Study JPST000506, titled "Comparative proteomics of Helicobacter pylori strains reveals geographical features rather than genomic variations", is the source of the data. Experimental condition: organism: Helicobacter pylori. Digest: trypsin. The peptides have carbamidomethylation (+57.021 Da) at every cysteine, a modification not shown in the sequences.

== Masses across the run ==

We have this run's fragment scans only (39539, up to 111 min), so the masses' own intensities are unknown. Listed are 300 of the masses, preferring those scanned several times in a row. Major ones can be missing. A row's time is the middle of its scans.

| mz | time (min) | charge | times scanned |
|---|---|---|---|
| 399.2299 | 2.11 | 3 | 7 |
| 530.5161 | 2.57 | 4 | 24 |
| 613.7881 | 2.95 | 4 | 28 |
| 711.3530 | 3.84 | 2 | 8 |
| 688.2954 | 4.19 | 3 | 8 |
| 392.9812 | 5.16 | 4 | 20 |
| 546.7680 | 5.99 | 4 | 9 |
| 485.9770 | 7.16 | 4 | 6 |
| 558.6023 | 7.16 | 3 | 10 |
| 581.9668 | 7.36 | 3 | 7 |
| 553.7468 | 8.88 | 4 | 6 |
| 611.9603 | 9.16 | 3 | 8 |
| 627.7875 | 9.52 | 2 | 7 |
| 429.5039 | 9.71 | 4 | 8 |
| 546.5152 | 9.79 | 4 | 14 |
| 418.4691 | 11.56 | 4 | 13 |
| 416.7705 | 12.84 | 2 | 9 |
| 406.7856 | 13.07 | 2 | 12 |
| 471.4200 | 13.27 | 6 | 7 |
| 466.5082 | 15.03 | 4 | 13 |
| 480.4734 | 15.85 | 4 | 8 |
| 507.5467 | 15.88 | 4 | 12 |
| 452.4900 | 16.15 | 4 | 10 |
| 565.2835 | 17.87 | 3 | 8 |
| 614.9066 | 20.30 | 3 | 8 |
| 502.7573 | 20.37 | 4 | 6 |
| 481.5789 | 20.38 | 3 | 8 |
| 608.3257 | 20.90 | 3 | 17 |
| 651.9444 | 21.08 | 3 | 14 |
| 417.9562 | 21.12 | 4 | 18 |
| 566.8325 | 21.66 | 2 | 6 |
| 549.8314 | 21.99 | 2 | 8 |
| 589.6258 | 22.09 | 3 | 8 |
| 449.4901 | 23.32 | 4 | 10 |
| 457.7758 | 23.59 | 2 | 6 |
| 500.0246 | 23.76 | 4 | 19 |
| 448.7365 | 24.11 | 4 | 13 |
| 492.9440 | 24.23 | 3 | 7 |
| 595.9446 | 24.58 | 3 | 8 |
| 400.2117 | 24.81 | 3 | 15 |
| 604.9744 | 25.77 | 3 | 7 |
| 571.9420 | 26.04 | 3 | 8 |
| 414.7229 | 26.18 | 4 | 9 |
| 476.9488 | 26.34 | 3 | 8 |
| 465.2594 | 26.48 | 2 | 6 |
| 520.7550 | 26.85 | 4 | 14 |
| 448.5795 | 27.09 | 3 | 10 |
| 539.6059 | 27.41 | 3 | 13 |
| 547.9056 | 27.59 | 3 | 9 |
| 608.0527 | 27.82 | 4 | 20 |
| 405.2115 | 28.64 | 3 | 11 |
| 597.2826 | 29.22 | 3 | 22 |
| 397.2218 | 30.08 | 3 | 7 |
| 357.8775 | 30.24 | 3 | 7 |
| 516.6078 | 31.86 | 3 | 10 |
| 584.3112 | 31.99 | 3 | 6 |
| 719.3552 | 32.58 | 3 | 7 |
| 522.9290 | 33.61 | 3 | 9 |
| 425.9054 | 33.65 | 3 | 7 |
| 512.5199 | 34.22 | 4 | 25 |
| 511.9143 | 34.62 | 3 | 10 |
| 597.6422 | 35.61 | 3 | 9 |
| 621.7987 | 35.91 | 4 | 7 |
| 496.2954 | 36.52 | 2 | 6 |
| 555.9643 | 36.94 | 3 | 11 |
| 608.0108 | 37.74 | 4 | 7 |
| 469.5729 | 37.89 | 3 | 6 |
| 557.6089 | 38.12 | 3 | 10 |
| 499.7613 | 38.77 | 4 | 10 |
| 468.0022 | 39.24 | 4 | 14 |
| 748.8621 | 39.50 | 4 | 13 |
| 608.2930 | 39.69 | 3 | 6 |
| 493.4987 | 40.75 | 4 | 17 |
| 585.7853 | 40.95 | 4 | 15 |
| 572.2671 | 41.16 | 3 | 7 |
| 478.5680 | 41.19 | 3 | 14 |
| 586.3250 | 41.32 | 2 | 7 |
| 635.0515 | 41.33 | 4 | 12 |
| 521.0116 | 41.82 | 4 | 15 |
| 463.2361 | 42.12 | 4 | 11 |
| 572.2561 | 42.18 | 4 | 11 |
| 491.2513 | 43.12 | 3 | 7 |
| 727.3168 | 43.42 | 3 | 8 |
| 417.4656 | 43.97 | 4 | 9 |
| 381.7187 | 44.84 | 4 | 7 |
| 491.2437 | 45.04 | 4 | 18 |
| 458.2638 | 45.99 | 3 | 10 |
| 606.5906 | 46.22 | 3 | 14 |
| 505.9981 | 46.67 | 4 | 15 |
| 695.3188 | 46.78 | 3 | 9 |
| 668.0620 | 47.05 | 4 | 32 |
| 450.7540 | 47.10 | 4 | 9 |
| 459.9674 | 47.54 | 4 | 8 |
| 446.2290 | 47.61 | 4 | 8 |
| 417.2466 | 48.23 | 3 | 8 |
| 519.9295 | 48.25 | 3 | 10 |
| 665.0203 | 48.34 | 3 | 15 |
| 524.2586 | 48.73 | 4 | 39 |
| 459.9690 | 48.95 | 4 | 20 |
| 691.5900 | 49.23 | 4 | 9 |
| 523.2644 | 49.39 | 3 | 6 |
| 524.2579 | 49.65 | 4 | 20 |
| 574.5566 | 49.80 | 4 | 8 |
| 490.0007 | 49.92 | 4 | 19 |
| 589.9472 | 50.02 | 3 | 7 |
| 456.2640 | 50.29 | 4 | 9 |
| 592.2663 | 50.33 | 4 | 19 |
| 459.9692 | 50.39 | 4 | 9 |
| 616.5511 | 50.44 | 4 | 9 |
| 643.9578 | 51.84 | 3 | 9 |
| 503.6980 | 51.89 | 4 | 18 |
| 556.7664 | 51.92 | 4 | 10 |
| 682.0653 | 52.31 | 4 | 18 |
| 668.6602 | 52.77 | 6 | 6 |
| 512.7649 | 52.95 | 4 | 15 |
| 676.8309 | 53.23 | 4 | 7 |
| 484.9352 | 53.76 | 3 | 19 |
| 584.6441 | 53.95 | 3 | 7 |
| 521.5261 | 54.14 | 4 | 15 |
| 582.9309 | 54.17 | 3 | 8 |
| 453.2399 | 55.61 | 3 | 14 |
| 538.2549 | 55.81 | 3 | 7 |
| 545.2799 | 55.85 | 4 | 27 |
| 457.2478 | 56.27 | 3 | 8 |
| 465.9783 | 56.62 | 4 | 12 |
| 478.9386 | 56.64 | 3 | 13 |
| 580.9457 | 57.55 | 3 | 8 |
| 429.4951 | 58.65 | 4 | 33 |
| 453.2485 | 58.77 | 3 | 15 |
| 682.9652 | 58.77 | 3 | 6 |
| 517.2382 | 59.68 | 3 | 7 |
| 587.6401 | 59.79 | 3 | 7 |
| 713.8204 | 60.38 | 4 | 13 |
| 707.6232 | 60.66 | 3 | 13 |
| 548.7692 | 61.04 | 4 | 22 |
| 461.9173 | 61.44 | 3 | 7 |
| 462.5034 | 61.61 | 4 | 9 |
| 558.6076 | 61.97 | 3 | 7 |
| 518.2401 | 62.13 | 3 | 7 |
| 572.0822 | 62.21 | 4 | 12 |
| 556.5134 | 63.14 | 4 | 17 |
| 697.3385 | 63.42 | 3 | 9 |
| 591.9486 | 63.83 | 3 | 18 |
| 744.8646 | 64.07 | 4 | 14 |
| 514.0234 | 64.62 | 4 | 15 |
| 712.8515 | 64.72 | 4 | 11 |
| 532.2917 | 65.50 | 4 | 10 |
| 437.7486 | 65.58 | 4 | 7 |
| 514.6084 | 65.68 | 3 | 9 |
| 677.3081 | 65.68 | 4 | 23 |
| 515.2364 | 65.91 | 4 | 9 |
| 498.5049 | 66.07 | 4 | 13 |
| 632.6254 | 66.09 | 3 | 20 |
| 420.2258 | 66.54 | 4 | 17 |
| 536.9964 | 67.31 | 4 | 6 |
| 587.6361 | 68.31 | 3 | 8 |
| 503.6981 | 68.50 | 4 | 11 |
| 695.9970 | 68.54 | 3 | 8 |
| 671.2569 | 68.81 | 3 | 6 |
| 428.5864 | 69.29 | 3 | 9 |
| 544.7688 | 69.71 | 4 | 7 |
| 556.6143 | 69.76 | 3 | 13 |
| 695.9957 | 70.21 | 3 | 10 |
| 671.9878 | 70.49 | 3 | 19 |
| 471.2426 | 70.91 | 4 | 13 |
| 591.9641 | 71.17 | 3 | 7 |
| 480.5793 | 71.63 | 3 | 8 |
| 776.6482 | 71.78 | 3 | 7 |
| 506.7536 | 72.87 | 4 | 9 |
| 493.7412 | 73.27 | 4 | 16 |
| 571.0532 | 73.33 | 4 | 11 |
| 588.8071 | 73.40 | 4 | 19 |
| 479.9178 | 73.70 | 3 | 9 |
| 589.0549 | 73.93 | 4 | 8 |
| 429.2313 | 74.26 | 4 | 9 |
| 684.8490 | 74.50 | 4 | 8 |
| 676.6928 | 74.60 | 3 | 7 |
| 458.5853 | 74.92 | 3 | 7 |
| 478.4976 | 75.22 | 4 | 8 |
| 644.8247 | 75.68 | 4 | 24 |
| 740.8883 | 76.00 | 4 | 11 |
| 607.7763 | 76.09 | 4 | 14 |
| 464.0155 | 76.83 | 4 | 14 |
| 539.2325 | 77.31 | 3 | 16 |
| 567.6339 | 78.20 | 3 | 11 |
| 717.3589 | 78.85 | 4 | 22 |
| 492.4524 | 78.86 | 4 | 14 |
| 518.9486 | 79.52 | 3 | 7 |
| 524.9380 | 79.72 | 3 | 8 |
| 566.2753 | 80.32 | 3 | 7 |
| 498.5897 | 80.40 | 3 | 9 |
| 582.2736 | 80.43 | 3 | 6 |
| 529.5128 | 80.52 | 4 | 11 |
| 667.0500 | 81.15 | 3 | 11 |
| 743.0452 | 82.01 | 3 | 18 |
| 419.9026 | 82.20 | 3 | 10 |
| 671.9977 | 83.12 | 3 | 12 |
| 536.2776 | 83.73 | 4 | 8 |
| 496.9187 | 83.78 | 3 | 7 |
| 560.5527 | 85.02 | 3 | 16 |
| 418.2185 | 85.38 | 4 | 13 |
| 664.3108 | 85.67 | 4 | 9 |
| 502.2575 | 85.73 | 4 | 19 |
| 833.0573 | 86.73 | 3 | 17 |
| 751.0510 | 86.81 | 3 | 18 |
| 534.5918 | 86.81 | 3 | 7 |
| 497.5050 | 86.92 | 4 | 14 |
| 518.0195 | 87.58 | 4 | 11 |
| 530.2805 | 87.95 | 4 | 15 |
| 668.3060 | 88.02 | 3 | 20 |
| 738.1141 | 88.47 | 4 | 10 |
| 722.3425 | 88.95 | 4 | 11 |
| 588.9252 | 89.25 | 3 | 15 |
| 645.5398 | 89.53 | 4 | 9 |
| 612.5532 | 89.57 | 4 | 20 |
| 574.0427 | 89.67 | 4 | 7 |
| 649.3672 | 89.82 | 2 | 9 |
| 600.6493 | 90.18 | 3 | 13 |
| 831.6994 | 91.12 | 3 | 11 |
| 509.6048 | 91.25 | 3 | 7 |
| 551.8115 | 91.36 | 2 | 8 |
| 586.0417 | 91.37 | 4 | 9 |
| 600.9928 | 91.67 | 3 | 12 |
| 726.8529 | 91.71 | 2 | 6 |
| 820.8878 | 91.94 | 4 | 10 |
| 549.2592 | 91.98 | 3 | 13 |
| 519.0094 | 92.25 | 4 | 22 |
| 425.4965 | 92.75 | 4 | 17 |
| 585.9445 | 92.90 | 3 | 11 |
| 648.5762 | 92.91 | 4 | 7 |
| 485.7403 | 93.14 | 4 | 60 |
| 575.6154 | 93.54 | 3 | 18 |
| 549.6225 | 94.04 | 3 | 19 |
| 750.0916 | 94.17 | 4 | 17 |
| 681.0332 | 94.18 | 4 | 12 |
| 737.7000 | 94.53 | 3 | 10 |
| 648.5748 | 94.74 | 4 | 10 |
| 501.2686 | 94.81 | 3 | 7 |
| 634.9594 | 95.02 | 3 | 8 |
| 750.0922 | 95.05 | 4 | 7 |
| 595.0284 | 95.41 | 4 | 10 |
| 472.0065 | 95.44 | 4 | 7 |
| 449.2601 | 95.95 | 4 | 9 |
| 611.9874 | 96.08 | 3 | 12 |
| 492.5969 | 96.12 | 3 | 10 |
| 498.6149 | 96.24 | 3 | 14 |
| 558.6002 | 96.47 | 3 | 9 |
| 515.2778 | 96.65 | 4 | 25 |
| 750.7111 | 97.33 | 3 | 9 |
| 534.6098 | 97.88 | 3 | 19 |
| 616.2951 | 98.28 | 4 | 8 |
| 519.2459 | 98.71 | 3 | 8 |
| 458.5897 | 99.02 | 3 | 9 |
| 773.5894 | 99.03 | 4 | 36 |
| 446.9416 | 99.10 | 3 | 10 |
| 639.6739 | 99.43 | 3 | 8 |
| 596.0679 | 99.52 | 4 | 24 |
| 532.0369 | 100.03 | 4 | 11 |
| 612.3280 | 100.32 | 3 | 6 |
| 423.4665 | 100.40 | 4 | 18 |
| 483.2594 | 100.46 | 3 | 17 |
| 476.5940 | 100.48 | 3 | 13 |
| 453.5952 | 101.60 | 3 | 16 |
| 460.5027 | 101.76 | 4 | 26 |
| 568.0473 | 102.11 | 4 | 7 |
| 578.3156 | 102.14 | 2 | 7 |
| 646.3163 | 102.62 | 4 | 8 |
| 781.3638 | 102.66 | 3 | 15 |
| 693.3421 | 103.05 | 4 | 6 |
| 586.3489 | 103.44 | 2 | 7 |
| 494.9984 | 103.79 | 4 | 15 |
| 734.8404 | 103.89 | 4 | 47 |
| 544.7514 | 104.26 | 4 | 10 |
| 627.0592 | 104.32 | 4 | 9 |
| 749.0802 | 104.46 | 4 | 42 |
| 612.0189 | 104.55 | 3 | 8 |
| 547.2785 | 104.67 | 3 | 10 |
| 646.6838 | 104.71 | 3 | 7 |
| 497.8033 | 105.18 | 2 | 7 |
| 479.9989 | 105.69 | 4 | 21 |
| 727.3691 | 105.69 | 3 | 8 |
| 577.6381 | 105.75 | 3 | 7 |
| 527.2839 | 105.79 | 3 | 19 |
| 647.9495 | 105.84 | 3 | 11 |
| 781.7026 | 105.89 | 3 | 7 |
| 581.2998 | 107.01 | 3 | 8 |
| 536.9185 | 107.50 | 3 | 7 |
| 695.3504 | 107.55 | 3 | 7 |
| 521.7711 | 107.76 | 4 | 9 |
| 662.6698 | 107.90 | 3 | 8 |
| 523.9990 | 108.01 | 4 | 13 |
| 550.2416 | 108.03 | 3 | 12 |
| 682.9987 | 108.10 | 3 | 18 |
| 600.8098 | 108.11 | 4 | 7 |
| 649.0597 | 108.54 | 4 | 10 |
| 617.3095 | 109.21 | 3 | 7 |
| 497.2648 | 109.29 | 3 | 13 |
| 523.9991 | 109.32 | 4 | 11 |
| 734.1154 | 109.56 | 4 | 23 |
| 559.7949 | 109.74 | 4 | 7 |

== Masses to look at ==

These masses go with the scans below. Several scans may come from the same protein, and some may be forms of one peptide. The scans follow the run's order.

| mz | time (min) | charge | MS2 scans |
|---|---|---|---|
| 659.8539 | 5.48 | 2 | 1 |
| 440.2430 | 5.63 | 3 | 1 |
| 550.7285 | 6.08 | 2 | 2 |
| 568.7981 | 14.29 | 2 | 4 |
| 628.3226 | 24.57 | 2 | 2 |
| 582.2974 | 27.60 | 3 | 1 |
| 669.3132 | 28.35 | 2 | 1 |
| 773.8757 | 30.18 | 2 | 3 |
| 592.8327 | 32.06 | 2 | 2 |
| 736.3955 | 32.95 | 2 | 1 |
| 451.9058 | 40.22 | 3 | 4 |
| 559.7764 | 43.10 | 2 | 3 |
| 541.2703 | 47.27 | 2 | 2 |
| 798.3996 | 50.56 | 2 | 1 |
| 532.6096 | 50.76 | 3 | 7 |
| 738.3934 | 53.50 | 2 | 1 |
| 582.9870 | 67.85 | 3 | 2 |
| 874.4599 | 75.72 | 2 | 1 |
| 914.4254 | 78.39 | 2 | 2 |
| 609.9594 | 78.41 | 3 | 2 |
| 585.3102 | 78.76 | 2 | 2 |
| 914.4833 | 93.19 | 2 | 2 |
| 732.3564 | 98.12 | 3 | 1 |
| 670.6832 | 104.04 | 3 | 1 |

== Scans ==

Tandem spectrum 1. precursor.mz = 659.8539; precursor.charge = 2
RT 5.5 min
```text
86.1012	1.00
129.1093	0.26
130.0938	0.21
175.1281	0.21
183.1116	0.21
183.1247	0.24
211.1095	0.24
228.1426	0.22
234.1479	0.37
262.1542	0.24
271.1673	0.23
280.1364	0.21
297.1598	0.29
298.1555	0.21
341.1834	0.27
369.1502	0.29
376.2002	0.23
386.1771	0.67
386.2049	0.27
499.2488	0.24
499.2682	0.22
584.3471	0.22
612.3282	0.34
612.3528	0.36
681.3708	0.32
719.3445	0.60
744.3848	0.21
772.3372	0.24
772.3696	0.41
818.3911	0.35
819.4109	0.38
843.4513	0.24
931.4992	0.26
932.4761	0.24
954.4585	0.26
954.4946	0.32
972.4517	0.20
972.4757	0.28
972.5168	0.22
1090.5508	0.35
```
Proposed peptides:
1) RNDILCVTISK [almost certain, 99%]
Assigned peaks:
a1: 129.1093
y2: 234.1479
b5-NH3++: 298.1555
b3-NH3: 369.1502
b3: 386.1771
b4: 499.2682
a5: 584.3471
b5: 612.3528
a6: 744.3848
b6: 772.3696
b8-H2O: 954.4946
b8: 972.4757

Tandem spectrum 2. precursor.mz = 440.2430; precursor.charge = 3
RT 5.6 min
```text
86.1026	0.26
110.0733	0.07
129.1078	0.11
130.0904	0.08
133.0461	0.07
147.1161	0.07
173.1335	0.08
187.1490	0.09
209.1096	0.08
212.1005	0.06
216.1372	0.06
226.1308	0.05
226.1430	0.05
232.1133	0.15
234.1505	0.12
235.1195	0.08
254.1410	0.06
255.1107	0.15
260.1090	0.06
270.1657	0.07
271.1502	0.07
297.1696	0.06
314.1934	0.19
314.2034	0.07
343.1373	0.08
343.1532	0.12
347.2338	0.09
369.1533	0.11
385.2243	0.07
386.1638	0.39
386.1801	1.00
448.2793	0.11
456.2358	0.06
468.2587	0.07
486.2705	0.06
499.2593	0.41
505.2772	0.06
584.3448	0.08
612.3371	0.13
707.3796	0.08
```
Same neutral mass as scan 1, at another charge and at about the same time. Shared peaks include that scan's b3, b4 and y2.
Proposed peptides:
1) RNDILCVTISK [almost certain, 99%]
Assigned peaks:
y1-NH3: 130.0904
immonium C(cam): 133.0461
y1: 147.1161
y2-H2O: 216.1372
internal CV-CO: 232.1133
y2: 234.1505
internal CV: 260.1090
b2: 271.1502
y3: 347.2338
b3-NH3: 369.1533
b3: 386.1801
y4: 448.2793
internal ILCV: 486.2705
b4: 499.2593
b5: 612.3371
y6: 707.3796

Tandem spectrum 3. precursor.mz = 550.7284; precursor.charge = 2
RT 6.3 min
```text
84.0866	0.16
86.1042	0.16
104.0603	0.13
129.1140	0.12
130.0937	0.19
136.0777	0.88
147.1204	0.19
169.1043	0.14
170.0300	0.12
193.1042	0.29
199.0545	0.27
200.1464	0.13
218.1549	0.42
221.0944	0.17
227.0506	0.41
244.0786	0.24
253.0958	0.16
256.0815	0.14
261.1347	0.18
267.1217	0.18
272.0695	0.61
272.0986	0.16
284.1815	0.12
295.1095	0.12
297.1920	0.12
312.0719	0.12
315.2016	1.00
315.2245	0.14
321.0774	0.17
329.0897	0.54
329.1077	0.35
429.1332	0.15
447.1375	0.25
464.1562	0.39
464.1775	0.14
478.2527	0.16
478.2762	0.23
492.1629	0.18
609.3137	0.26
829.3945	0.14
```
Proposed peptides: unassigned

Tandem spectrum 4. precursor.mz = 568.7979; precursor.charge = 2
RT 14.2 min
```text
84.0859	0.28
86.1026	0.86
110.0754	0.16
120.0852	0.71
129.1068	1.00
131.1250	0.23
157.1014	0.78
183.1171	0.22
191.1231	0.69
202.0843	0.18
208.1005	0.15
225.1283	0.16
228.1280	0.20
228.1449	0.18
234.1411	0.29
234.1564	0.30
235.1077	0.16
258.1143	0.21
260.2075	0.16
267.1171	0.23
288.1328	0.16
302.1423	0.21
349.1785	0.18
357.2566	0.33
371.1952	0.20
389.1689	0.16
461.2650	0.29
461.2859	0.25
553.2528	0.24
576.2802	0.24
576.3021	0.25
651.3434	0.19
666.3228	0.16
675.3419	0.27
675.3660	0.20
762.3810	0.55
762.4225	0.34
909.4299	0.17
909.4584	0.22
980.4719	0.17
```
Proposed peptides:
1) GVAFSVDSNLK [almost certain, 99%]
Assigned peaks:
a2: 129.1068
b2: 157.1014
b3: 228.1280
y4: 461.2650
y5: 576.3021
y6: 675.3660
y7: 762.3810
y8: 909.4584
y9: 980.4719

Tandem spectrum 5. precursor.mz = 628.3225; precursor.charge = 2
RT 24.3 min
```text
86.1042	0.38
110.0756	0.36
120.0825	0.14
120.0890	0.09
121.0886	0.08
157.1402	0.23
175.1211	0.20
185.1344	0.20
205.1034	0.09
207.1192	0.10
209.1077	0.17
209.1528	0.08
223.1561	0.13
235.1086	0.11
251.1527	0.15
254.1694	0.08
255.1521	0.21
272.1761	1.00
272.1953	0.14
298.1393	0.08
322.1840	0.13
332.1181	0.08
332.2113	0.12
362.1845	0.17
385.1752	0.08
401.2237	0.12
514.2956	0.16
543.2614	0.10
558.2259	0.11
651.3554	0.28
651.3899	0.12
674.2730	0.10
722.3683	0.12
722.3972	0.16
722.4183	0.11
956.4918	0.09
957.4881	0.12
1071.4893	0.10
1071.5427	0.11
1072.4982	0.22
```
Proposed peptides:
1) ALDSFAHLEPR [almost certain, 99%]
Assigned peaks:
immonium H: 110.0756
immonium F: 120.0825
a2: 157.1402
y1: 175.1211
b2: 185.1344
internal SF-CO: 207.1192
internal AH: 209.1077
internal HL-CO: 223.1561
internal SF: 235.1086
internal HL: 251.1527
y2-NH3: 255.1521
y2: 272.1761
y3: 401.2237
y4: 514.2956
y5: 651.3554
y6: 722.3972
y8: 956.4918
y9: 1071.5427

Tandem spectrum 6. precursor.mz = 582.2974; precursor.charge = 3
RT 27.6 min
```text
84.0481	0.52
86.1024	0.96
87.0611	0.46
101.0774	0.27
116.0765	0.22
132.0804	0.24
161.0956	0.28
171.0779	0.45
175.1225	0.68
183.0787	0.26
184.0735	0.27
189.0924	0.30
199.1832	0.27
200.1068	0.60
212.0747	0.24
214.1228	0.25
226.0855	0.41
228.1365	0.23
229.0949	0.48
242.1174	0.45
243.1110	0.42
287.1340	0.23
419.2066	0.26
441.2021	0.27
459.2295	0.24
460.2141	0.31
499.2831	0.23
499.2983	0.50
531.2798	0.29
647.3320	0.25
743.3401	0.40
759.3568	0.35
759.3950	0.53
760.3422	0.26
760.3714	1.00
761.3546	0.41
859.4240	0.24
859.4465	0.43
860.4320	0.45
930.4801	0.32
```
Proposed peptides: unassigned

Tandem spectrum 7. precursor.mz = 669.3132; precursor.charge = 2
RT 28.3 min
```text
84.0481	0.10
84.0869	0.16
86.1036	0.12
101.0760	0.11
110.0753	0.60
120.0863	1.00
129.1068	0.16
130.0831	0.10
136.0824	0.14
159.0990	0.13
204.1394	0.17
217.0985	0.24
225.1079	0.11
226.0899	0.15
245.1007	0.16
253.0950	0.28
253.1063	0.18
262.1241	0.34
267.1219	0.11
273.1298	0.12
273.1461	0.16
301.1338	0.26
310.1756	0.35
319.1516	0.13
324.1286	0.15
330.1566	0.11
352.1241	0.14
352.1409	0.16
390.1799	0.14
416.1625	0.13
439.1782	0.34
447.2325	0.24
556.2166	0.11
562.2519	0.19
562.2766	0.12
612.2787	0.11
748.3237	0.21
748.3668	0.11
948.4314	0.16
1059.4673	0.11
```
Proposed peptides:
1) FNQSLWDHYK [almost certain, 99%]
Assigned peaks:
y1-NH3: 130.0831
b2-NH3: 245.1007
b2: 262.1241
y2: 310.1756
b3: 390.1799
y3: 447.2325
y4: 562.2519
y5: 748.3237
y7: 948.4314
y8-NH3: 1059.4673

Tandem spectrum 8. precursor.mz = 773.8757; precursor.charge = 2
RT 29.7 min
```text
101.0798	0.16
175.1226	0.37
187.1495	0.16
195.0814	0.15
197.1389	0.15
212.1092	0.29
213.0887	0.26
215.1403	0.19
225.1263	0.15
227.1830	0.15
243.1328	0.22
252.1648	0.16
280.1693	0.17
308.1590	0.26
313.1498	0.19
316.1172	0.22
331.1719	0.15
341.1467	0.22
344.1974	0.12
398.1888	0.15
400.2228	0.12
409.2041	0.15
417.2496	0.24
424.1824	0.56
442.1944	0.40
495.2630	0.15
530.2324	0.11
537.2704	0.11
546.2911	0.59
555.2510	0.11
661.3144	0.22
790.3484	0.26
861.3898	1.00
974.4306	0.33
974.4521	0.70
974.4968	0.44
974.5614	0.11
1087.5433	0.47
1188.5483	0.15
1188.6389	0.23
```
Proposed peptides:
1) ETQTLIAEDELER [almost certain, 99%]
Assigned peaks:
y1: 175.1226
b2-H2O: 213.0887
internal TL: 215.1403
internal EL-H2O: 225.1263
internal EL: 243.1328
internal AED: 316.1172
a3: 331.1719
b3-H2O: 341.1467
y3-NH3: 400.2228
y3: 417.2496
b4-H2O: 442.1944
y4: 546.2911
y5: 661.3144
y6: 790.3484
y7: 861.3898
y8: 974.4968
y9: 1087.5433
y10: 1188.6389

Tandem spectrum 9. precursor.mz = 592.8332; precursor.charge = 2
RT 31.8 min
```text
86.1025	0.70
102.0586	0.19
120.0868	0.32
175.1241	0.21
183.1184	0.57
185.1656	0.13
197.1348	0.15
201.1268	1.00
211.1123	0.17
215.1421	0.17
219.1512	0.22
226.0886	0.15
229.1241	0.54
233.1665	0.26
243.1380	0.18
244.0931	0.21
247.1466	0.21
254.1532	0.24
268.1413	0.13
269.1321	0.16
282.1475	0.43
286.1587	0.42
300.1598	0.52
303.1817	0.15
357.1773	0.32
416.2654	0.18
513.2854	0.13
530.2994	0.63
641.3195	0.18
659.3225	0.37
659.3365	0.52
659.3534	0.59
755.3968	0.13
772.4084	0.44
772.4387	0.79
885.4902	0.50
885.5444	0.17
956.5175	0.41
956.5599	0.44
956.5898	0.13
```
Proposed peptides:
1) EVALIENIQR [almost certain, 99%]
Assigned peaks:
a1: 102.0586
y1: 175.1241
a2: 201.1268
b2-H2O: 211.1123
internal IE-CO: 215.1421
internal EN-H2O: 226.0886
b2: 229.1241
internal IE: 243.1380
internal EN: 244.0931
b3-H2O: 282.1475
y2-NH3: 286.1587
b3: 300.1598
y2: 303.1817
internal IEN: 357.1773
y3: 416.2654
y4-NH3: 513.2854
y4: 530.2994
y5: 659.3534
y6-NH3: 755.3968
y6: 772.4387
y7: 885.5444
y8: 956.5599

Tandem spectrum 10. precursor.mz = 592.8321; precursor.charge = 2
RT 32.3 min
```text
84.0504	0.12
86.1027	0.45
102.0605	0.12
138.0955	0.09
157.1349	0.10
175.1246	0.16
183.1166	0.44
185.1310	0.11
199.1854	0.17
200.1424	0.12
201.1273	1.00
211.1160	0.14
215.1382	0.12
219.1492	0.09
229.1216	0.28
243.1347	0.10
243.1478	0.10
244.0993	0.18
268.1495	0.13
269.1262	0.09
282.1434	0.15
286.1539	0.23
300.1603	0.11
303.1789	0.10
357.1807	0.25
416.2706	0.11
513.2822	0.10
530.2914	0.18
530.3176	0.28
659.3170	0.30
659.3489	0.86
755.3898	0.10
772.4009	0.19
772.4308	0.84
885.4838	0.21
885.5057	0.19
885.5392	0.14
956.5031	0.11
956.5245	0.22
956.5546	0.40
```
Same precursor as scan 9. The peaks in common include that scan's b2, b3, y1, y2, y3, y5, y6 and y8.
Proposed peptides:
1) EVALIENIQR [almost certain, 99%]
Assigned peaks:
internal AL-CO: 157.1349
y1: 175.1246
internal AL: 185.1310
a2: 201.1273
b2-H2O: 211.1160
internal IE-CO: 215.1382
b2: 229.1216
internal IE: 243.1347
internal EN: 244.0993
b3-H2O: 282.1434
y2-NH3: 286.1539
b3: 300.1603
y2: 303.1789
internal IEN: 357.1807
y3: 416.2706
y4-NH3: 513.2822
y4: 530.3176
y5: 659.3489
y6-NH3: 755.3898
y6: 772.4308
y7: 885.5057
y8: 956.5546

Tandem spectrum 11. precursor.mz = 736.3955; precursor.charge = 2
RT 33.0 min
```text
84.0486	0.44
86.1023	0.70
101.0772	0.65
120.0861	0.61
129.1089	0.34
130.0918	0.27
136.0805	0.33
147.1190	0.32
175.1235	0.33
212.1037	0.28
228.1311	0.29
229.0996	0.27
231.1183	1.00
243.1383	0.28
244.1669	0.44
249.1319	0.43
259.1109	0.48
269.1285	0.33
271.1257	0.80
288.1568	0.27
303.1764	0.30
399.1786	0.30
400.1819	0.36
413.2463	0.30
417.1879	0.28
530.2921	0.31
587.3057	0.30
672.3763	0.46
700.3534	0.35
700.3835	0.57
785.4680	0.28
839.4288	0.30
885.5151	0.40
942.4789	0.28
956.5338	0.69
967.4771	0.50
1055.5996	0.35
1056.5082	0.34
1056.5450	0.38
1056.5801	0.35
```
Relative to scan 9, this peptide measures about 287.12 Da heavier. The peaks in common include scan 9's y1, y2 and y4.
Proposed peptides:
1) MREVALIENIQR [almost certain, 99%]
Assigned peaks:
y1: 175.1235
b2-NH3: 271.1257
b2: 288.1568
y2: 303.1764
b3-H2O: 399.1786
b3: 417.1879
y4: 530.2921
b5: 587.3057
a6: 672.3763
b6: 700.3835
y7: 885.5151
b8: 942.4789
y8: 956.5338
y9: 1055.5996
b9: 1056.5450

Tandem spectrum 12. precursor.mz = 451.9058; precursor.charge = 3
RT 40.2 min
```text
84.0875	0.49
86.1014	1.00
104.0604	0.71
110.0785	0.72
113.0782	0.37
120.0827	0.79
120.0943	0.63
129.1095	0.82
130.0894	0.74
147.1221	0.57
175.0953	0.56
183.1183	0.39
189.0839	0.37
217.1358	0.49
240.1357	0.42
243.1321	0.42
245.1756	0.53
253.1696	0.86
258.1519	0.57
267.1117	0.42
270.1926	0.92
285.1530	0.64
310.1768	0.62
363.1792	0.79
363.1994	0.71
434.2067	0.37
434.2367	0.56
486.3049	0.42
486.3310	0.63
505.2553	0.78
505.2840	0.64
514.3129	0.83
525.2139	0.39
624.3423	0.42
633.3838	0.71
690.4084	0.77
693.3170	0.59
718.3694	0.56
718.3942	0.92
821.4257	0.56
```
Proposed peptides:
1) LRPFFGMAASEK [almost certain, 99%]
Assigned peaks:
immonium F: 120.0827
immonium R: 129.1095
y1-NH3: 130.0894
b2-NH3: 253.1696
y2-H2O: 258.1519
b2: 270.1926
y3: 363.1792
y4: 434.2367
y5: 505.2553
b4: 514.3129
a6: 690.4084
y7: 693.3170
b6: 718.3942

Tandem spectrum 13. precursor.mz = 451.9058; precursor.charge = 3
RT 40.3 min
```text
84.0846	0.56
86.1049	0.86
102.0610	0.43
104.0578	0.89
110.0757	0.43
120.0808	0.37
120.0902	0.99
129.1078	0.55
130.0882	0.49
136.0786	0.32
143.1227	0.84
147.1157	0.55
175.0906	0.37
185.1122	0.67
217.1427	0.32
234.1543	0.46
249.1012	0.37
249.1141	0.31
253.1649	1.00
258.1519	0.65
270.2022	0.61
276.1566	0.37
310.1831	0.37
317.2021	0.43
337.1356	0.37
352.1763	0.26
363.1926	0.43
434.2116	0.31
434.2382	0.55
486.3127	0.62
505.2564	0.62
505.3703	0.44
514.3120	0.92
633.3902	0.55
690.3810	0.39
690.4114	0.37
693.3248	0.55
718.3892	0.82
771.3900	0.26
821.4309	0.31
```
The same precursor as scan 12 and at about the same time. Shared peaks include scan 12's b4, b6, y5 and y7.
Proposed peptides:
1) LRPFFGMAASEK [almost certain, 99%]
Assigned peaks:
immonium F: 120.0808
y1-NH3: 130.0882
y1: 147.1157
b2-NH3: 253.1649
y2-H2O: 258.1519
b2: 270.2022
y2: 276.1566
y3: 363.1926
y4: 434.2116
a4: 486.3127
y5: 505.2564
b4: 514.3120
a6: 690.4114
y7: 693.3248
b6: 718.3892

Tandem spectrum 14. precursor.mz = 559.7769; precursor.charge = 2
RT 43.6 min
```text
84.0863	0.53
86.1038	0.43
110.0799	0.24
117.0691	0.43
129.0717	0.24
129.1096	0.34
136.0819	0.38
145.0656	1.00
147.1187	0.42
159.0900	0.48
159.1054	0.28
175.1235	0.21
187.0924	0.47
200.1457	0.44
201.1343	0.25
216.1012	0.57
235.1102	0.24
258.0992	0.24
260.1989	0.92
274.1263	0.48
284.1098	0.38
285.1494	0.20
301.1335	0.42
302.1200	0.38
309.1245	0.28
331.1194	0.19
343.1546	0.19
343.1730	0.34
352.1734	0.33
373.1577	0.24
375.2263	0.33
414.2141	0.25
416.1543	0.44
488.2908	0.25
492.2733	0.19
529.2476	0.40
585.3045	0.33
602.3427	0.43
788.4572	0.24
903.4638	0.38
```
Proposed peptides:
1) SGADWNIDIK [almost certain, 99%]
Assigned peaks:
a2: 117.0691
b2: 145.0656
y1: 147.1187
immonium W: 159.0900
b3: 216.1012
y2: 260.1989
b4: 331.1194
internal ADW: 373.1577
y3: 375.2263
internal WNI: 414.2141
internal DWN: 416.1543
y4: 488.2908
internal DWNI: 529.2476
y5-NH3: 585.3045
y5: 602.3427
y6: 788.4572
y7: 903.4638

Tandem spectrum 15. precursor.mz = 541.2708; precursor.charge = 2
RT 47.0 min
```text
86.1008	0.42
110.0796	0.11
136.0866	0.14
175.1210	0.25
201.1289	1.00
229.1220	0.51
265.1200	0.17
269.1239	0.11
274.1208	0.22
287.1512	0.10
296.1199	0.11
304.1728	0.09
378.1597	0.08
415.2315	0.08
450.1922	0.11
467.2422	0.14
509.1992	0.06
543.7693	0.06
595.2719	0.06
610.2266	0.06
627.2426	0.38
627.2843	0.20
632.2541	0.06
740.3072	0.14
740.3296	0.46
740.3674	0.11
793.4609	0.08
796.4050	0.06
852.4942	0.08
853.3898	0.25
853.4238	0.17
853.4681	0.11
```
Proposed peptides:
1) DLILCYER [almost certain, 99%]
Assigned peaks:
y1: 175.1210
a2: 201.1289
b2: 229.1220
internal LC: 274.1208
y2: 304.1728
y3-NH3: 450.1922
y3: 467.2422
y4-NH3: 610.2266
y4: 627.2426
y5: 740.3296
y6: 853.4238

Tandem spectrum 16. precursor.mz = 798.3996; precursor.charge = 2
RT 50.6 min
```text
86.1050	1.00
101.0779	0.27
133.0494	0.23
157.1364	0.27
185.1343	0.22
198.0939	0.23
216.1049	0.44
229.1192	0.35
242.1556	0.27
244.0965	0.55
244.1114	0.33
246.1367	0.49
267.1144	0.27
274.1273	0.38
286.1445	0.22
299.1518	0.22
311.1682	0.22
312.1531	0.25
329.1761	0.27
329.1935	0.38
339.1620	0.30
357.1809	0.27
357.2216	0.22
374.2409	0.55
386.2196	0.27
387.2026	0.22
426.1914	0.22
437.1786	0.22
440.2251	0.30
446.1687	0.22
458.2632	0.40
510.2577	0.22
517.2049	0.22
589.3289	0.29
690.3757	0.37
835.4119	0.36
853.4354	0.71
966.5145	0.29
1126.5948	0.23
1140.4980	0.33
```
Proposed peptides:
1) IAGDLCIYTNTNIK [almost certain, 99%]
Assigned peaks:
a2: 157.1364
b2: 185.1343
b3: 242.1556
internal AGD: 244.0965
internal GDL: 286.1445
b4-H2O: 339.1620
b4: 357.1809
y3-NH3: 357.2216
y3: 374.2409
internal LCI: 387.2026
internal GDLC: 446.1687
y4-NH3: 458.2632
y5: 589.3289
y6: 690.3757
y7-H2O: 835.4119
y7: 853.4354
y8: 966.5145
y9: 1126.5948

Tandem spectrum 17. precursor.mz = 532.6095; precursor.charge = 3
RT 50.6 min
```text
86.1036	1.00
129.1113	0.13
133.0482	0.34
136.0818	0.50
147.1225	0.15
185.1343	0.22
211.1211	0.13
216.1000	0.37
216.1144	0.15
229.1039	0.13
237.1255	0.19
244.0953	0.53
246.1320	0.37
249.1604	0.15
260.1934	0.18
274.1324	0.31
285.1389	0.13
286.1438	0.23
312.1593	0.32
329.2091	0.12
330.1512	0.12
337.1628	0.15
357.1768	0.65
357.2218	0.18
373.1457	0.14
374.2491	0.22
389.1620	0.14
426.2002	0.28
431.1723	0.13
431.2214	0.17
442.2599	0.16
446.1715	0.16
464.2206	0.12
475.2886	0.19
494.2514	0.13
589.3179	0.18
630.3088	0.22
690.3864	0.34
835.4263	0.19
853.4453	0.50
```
Same neutral mass as scan 16, at another charge and at about the same time. Shared peaks include that scan's b2, b4, y3, y5, y6 and y7.
Proposed peptides:
1) IAGDLCIYTNTNIK [almost certain, 99%]
Assigned peaks:
b2: 185.1343
internal AGD: 244.0953
y2: 260.1934
internal GDL: 286.1438
b4: 357.1768
y3-NH3: 357.2218
y3: 374.2491
internal GDLC: 446.1715
y4: 475.2886
y5: 589.3179
b6: 630.3088
y6: 690.3864
y7-H2O: 835.4263
y7: 853.4453

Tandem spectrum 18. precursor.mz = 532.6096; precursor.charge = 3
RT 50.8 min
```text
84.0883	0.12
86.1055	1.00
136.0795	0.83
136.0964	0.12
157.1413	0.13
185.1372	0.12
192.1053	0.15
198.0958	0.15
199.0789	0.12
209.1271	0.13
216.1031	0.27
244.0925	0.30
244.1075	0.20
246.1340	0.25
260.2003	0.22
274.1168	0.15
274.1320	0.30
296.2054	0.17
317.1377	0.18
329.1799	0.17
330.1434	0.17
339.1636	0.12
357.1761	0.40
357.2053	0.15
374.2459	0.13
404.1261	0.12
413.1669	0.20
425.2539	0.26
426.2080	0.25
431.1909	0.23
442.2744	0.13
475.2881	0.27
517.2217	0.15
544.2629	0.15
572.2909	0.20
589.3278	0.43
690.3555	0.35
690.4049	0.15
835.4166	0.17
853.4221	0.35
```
Same precursor as scan 17 and at about the same time. Shared peaks include scan 17's b4, y2, y3, y4 and y5.
Proposed peptides:
1) IAGDLCIYTNTNIK [almost certain, 99%]
Assigned peaks:
internal AGD: 244.0925
y2: 260.2003
a4: 329.1799
internal NTN: 330.1434
b4-H2O: 339.1636
b4: 357.1761
y3-NH3: 357.2053
y3: 374.2459
internal TNTN: 431.1909
y4: 475.2881
y5-NH3: 572.2909
y5: 589.3278
y6: 690.3555
y7-H2O: 835.4166
y7: 853.4221

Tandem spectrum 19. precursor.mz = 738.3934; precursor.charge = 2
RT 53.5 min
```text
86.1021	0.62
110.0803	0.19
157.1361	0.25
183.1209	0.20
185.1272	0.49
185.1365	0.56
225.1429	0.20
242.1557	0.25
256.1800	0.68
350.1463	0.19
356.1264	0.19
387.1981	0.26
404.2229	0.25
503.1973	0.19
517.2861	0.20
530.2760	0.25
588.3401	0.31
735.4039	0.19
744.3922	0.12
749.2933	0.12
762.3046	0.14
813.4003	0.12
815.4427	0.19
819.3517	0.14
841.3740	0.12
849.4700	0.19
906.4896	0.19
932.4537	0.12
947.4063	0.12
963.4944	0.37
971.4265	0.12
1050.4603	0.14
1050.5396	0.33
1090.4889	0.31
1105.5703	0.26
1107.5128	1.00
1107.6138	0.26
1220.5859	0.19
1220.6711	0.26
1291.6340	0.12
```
Proposed peptides:
1) IAAIGSGGNFALSAAR [almost certain, 99%]
Assigned peaks:
a2: 157.1361
b2: 185.1272
y4-NH3: 387.1981
y4: 404.2229
y5: 517.2861
y6: 588.3401
y7: 735.4039
y8: 849.4700
y9: 906.4896
y10: 963.4944
y11: 1050.5396
y12-NH3: 1090.4889
y12: 1107.5128
y13: 1220.6711
y14: 1291.6340

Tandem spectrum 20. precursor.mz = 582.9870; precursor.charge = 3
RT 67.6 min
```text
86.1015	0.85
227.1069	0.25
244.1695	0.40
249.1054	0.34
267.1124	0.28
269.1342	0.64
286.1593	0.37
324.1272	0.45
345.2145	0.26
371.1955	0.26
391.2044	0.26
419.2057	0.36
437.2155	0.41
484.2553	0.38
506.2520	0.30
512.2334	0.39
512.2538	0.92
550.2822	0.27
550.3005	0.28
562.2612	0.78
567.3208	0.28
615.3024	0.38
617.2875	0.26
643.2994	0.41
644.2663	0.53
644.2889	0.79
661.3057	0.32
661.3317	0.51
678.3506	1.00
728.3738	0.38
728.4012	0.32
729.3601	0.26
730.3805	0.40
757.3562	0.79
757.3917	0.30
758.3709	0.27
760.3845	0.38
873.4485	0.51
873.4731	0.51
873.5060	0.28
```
Proposed peptides:
1) EHGLLQPVLVVSENGR [almost certain, 99%]
Assigned peaks:
b2-H2O: 249.1054
b2: 267.1124
b3: 324.1272
b4-H2O: 419.2057
b4: 437.2155
b5: 550.3005
y5: 562.2612
y6-H2O: 643.2994
y6-NH3: 644.2889
y6: 661.3317
b6: 678.3506
b7-H2O: 757.3917
b7-NH3: 758.3709
y7: 760.3845
y8: 873.4731

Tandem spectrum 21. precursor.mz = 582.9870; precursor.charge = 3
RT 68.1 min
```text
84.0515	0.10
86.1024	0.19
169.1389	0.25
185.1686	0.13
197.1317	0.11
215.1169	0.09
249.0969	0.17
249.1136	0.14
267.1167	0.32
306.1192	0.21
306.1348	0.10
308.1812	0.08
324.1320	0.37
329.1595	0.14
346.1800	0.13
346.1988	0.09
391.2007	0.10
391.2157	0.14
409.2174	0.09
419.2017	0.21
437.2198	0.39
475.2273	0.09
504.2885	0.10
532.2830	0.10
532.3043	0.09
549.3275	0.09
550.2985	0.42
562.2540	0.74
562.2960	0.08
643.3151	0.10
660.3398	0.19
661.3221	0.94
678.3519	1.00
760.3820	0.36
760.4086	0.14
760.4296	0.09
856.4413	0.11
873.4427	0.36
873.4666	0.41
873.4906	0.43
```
The same precursor as scan 20. Shared peaks include that scan's b3, b4, b5, b6, y5, y6, y7 and y8.
Proposed peptides:
1) EHGLLQPVLVVSENGR [almost certain, 99%]
Assigned peaks:
internal PV: 197.1317
y2-NH3: 215.1169
b2-H2O: 249.0969
b2: 267.1167
b3-H2O: 306.1192
b3: 324.1320
y3-NH3: 329.1595
y3: 346.1800
a4: 409.2174
b4-H2O: 419.2017
b4: 437.2198
y4: 475.2273
b5-H2O: 532.2830
b5: 550.2985
y5: 562.2540
y6-H2O: 643.3151
b6-H2O: 660.3398
y6: 661.3221
b6: 678.3519
y7: 760.3820
b8-H2O: 856.4413
y8: 873.4906

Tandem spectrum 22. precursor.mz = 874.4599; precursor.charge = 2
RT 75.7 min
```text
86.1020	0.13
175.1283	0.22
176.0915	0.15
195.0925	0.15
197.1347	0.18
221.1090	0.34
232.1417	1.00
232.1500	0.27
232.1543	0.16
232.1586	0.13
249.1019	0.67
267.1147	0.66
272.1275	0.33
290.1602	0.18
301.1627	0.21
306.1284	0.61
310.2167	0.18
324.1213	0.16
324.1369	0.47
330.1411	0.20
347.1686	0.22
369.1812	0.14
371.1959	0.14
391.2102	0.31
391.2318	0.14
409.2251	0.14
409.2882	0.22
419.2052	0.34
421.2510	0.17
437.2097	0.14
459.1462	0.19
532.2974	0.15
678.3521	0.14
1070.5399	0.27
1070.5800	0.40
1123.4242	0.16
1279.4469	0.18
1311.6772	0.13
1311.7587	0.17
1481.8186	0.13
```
Against scan 20, this peptide measures about 0.97 Da heavier. Recurring here: that scan's b2, b4 and b6.
Proposed peptides:
1) EHGLLQPVLVVSEN[Deamidated]GR [highly likely, 90%]
Assigned peaks:
internal HG: 195.0925
y2: 232.1417
b2-H2O: 249.1019
b2: 267.1147
b3-H2O: 306.1284
internal PVL: 310.2167
b3: 324.1369
y3-NH3: 330.1411
y3: 347.1686
a4: 409.2251
internal PVLV: 409.2882
b4-H2O: 419.2052
internal HGLL: 421.2510
b4: 437.2097
b5-H2O: 532.2974
b6: 678.3521
y10: 1070.5800
y12: 1311.7587
y14: 1481.8186

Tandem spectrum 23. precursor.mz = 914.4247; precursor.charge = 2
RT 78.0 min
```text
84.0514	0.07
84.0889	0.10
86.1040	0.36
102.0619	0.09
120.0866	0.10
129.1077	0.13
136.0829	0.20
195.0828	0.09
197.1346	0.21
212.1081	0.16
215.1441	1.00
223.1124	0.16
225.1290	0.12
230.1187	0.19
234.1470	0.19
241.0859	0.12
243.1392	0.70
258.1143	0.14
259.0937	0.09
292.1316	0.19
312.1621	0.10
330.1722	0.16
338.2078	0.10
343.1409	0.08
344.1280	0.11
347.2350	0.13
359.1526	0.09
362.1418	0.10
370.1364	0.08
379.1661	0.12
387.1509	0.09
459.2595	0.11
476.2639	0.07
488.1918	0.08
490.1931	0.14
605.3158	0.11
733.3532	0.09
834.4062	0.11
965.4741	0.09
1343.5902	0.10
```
Proposed peptides:
1) ELLESYQMTQEELSK [almost certain, 99%]
Assigned peaks:
internal TQ-H2O: 212.1081
a2: 215.1441
b2-H2O: 225.1290
internal TQ: 230.1187
y2: 234.1470
internal EE-H2O: 241.0859
b2: 243.1392
internal EE: 259.0937
internal YQ: 292.1316
internal LES: 330.1722
b3-H2O: 338.2078
y3: 347.2350
internal TQE: 359.1526
internal SYQ: 379.1661
internal QEE: 387.1509
y4-NH3: 459.2595
y4: 476.2639
internal MTQE: 490.1931
y5: 605.3158
y6: 733.3532
y7: 834.4062
y8: 965.4741
y11: 1343.5902

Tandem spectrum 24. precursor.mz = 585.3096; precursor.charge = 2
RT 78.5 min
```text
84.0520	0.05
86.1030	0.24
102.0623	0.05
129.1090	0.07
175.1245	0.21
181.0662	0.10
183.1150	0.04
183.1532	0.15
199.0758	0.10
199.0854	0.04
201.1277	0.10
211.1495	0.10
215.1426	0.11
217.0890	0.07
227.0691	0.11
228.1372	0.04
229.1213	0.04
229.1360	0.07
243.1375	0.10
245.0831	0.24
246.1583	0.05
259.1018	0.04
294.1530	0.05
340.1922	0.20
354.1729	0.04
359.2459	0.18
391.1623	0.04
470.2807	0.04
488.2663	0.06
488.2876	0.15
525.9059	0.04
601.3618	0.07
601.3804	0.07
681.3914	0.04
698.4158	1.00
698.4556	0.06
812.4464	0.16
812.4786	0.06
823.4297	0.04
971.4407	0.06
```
Proposed peptides:
1) EDLNPLELAR [almost certain, 99%]
Assigned peaks:
y1: 175.1245
internal PL-CO: 183.1532
internal DL-CO: 201.1277
internal PL: 211.1495
internal LE-CO: 215.1426
a2: 217.0890
b2-H2O: 227.0691
internal LN: 228.1372
internal DL: 229.1213
y2-NH3: 229.1360
internal LE: 243.1375
b2: 245.0831
y2: 246.1583
internal PLE: 340.1922
y3: 359.2459
y4-H2O: 470.2807
y4: 488.2876
y5: 601.3618
y6-NH3: 681.3914
y6: 698.4158
y7: 812.4464

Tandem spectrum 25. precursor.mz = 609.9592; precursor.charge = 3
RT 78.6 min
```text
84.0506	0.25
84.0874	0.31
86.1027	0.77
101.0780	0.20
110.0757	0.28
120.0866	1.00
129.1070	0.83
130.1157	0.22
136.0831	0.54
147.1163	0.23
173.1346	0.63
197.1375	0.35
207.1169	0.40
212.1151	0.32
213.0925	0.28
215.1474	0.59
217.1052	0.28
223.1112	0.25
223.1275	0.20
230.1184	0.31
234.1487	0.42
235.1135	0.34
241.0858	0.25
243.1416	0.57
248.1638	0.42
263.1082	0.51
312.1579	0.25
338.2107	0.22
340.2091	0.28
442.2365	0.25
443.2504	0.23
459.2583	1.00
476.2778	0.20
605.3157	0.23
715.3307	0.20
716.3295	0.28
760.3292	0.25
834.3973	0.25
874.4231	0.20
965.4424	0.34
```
Same neutral mass as scan 23, at another charge. Recurring here: that scan's b2, y2, y5 and y7.
Proposed peptides:
1) ELLESYQMTQEELSK [almost certain, 99%]
Assigned peaks:
y1-H2O: 129.1070
y1: 147.1163
a2: 215.1474
y4-NH3++: 230.1184
y2: 234.1487
b2: 243.1416
b3-H2O: 338.2107
internal LLES: 443.2504
y4-NH3: 459.2583
y4: 476.2778
y5: 605.3157
y6-NH3: 716.3295
y7: 834.3973
y8: 965.4424

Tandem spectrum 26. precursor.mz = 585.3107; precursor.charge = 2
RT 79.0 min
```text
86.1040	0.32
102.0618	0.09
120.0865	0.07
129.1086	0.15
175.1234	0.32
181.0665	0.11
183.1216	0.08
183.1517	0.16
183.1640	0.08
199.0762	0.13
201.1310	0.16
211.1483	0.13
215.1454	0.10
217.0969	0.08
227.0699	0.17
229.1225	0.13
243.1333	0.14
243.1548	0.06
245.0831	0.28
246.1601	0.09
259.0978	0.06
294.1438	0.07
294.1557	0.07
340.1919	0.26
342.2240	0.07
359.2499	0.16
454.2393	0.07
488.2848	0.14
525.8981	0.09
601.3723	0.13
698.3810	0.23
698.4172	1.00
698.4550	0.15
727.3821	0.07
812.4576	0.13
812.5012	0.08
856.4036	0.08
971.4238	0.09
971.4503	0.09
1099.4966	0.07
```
Same precursor as scan 24. Shared peaks include scan 24's b2, y1, y2, y3, y4, y5, y6 and y7.
Proposed peptides:
1) EDLNPLELAR [almost certain, 99%]
Assigned peaks:
y1: 175.1234
internal PL-CO: 183.1517
internal PL: 211.1483
internal LE-CO: 215.1454
b2-H2O: 227.0699
y2-NH3: 229.1225
internal LE: 243.1333
b2: 245.0831
y2: 246.1601
internal PLE: 340.1919
y3-NH3: 342.2240
y3: 359.2499
internal NPLE: 454.2393
y4: 488.2848
y5: 601.3723
y6: 698.4172
y7: 812.4576

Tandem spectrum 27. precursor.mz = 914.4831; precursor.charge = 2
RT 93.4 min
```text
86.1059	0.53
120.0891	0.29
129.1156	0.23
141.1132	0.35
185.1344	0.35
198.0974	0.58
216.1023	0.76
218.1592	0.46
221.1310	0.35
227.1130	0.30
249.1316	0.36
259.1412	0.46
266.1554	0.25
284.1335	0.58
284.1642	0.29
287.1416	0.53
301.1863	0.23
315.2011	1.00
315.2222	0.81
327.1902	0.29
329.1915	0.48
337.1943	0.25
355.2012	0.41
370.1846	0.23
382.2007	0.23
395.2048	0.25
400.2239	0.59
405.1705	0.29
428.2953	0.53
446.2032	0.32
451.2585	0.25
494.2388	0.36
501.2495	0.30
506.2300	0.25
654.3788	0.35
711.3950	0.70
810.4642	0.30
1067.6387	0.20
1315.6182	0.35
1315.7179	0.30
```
Proposed peptides:
1) LASGAITFEQVGPELPAK [almost certain, 99%]
Assigned peaks:
b2: 185.1344
internal ASG: 216.1023
y2: 218.1592
internal ASGA: 287.1416
a4: 301.1863
y3: 315.2011
b4: 329.1915
b5-H2O: 382.2007
b5: 400.2239
y4: 428.2953
internal TFEQ: 506.2300
y6: 654.3788
y7: 711.3950
y8: 810.4642
y12: 1315.7179

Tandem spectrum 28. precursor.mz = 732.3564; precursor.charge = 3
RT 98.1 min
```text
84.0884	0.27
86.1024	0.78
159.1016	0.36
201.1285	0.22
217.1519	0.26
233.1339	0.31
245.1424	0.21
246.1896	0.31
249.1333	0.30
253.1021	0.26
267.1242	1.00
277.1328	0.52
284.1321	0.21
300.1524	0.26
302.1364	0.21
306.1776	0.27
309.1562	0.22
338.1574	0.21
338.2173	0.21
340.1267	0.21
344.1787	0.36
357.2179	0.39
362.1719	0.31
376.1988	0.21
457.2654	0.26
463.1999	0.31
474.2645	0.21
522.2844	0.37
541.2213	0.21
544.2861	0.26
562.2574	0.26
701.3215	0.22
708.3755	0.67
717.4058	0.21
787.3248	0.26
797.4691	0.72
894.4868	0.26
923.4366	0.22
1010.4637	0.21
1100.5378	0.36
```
Proposed peptides: no reliable match

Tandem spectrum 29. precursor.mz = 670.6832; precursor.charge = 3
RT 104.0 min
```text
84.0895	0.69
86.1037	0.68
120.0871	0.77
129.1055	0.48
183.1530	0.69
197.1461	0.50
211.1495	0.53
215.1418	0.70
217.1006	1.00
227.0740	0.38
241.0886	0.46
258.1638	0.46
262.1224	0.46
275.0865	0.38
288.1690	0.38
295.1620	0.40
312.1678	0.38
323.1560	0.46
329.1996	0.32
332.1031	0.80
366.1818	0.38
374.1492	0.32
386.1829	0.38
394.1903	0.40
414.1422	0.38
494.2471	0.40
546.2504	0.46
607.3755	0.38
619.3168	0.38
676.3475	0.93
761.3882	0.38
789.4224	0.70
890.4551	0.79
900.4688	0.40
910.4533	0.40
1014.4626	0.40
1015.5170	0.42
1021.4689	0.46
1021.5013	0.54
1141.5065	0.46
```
Proposed peptides:
1) KFAFIGGDGQVTLGNCVVK [highly likely, 90%]
Assigned peaks:
b2-H2O: 258.1638
b3-H2O: 329.1996
internal GNC: 332.1031
internal FAF: 366.1818
internal NCV: 374.1492
b5: 607.3755
y5: 619.3168
y6: 676.3475
y7: 789.4224
y8: 890.4551
b10: 1021.5013

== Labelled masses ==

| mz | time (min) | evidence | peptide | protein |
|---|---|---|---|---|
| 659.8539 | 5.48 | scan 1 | RNDILCVTISK | S-adenosyl-l-methionine hydroxide adenosyltransferase family protein (A0AAW8XE94) |
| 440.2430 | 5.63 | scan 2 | RNDILCVTISK | S-adenosyl-l-methionine hydroxide adenosyltransferase family protein (A0AAW8XE94) |
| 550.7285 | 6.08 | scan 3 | no label | - |
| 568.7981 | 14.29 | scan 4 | GVAFSVDSNLK | S-adenosyl-l-methionine hydroxide adenosyltransferase family protein (A0AAW8XE94) |
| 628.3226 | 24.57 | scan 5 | ALDSFAHLEPR | a variant or close relative of hslV |
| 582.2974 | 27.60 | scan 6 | no label | - |
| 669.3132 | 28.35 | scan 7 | FNQSLWDHYK | Chromosome partitioning protein ParB (A0ABD6QZ00) |
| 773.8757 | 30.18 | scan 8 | ETQTLIAEDELER | Chromosome partitioning protein ParB (A0ABD6QZ00) |
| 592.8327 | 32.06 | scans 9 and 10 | EVALIENIQR | Chromosome partitioning protein ParB (A0ABD6QZ00) |
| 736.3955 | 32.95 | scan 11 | MREVALIENIQR | Chromosome partitioning protein ParB (A0ABD6QZ00) |
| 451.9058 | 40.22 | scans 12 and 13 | LRPFFGMAASEK | O-antigen ligase family protein (A0A7Z6X6W9) |
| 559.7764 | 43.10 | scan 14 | SGADWNIDIK | S-adenosyl-l-methionine hydroxide adenosyltransferase family protein (A0AAW8XE94) |
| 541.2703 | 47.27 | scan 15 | DLILCYER | O-antigen ligase family protein (A0A7Z6X6W9) |
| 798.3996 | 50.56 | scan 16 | IAGDLCIYTNTNIK | hslV |
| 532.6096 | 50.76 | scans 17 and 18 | IAGDLCIYTNTNIK | hslV |
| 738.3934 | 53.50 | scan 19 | IAAIGSGGNFALSAAR | hslV |
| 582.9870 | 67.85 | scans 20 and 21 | EHGLLQPVLVVSENGR | Chromosome partitioning protein ParB (A0ABD6QZ00) |
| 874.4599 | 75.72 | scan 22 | EHGLLQPVLVVSEN[Deamidated]GR | Chromosome partitioning protein ParB (A0ABD6QZ00) |
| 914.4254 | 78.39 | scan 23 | ELLESYQMTQEELSK | Chromosome partitioning protein ParB (A0ABD6QZ00) |
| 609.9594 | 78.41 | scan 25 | ELLESYQMTQEELSK | Chromosome partitioning protein ParB (A0ABD6QZ00) |
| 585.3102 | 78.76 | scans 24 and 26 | EDLNPLELAR | Chromosome partitioning protein ParB (A0ABD6QZ00) |
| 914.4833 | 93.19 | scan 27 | LASGAITFEQVGPELPAK | S-adenosyl-l-methionine hydroxide adenosyltransferase family protein (A0AAW8XE94) |
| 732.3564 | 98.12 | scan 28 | no label | - |
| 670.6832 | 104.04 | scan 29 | KFAFIGGDGQVTLGNCVVK | a variant or close relative of hslV |

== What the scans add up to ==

- Scans 1, 2, 4, 14 and 27: 4 peptides of S-adenosyl-l-methionine hydroxide adenosyltransferase family protein (RGC53_06820, A0AAW8XE94). These scans cover residues 43-53, 163-180, 226-236 and 287-296 of its 300 residues.
- Scans 5, 16, 17, 18, 19 and 29: 4 peptides of ATP-dependent protease subunit HslV (hslV, Q9ZLW2) or of its close relatives.
- Scans 7, 8, 9, 10, 11, 20, 21, 22, 23, 24, 25 and 26: 7 peptides of Chromosome partitioning protein ParB (B0X56_00665, A0ABD6QZ00). These scans cover residues 66-81, 114-135, 139-153 and 239-261 of its 290 residues.
- Scans 12, 13 and 15: 2 peptides of O-antigen ligase family protein (DB721_04875, A0A7Z6X6W9). These scans cover residues 305-316 and 334-341 of its 434 residues.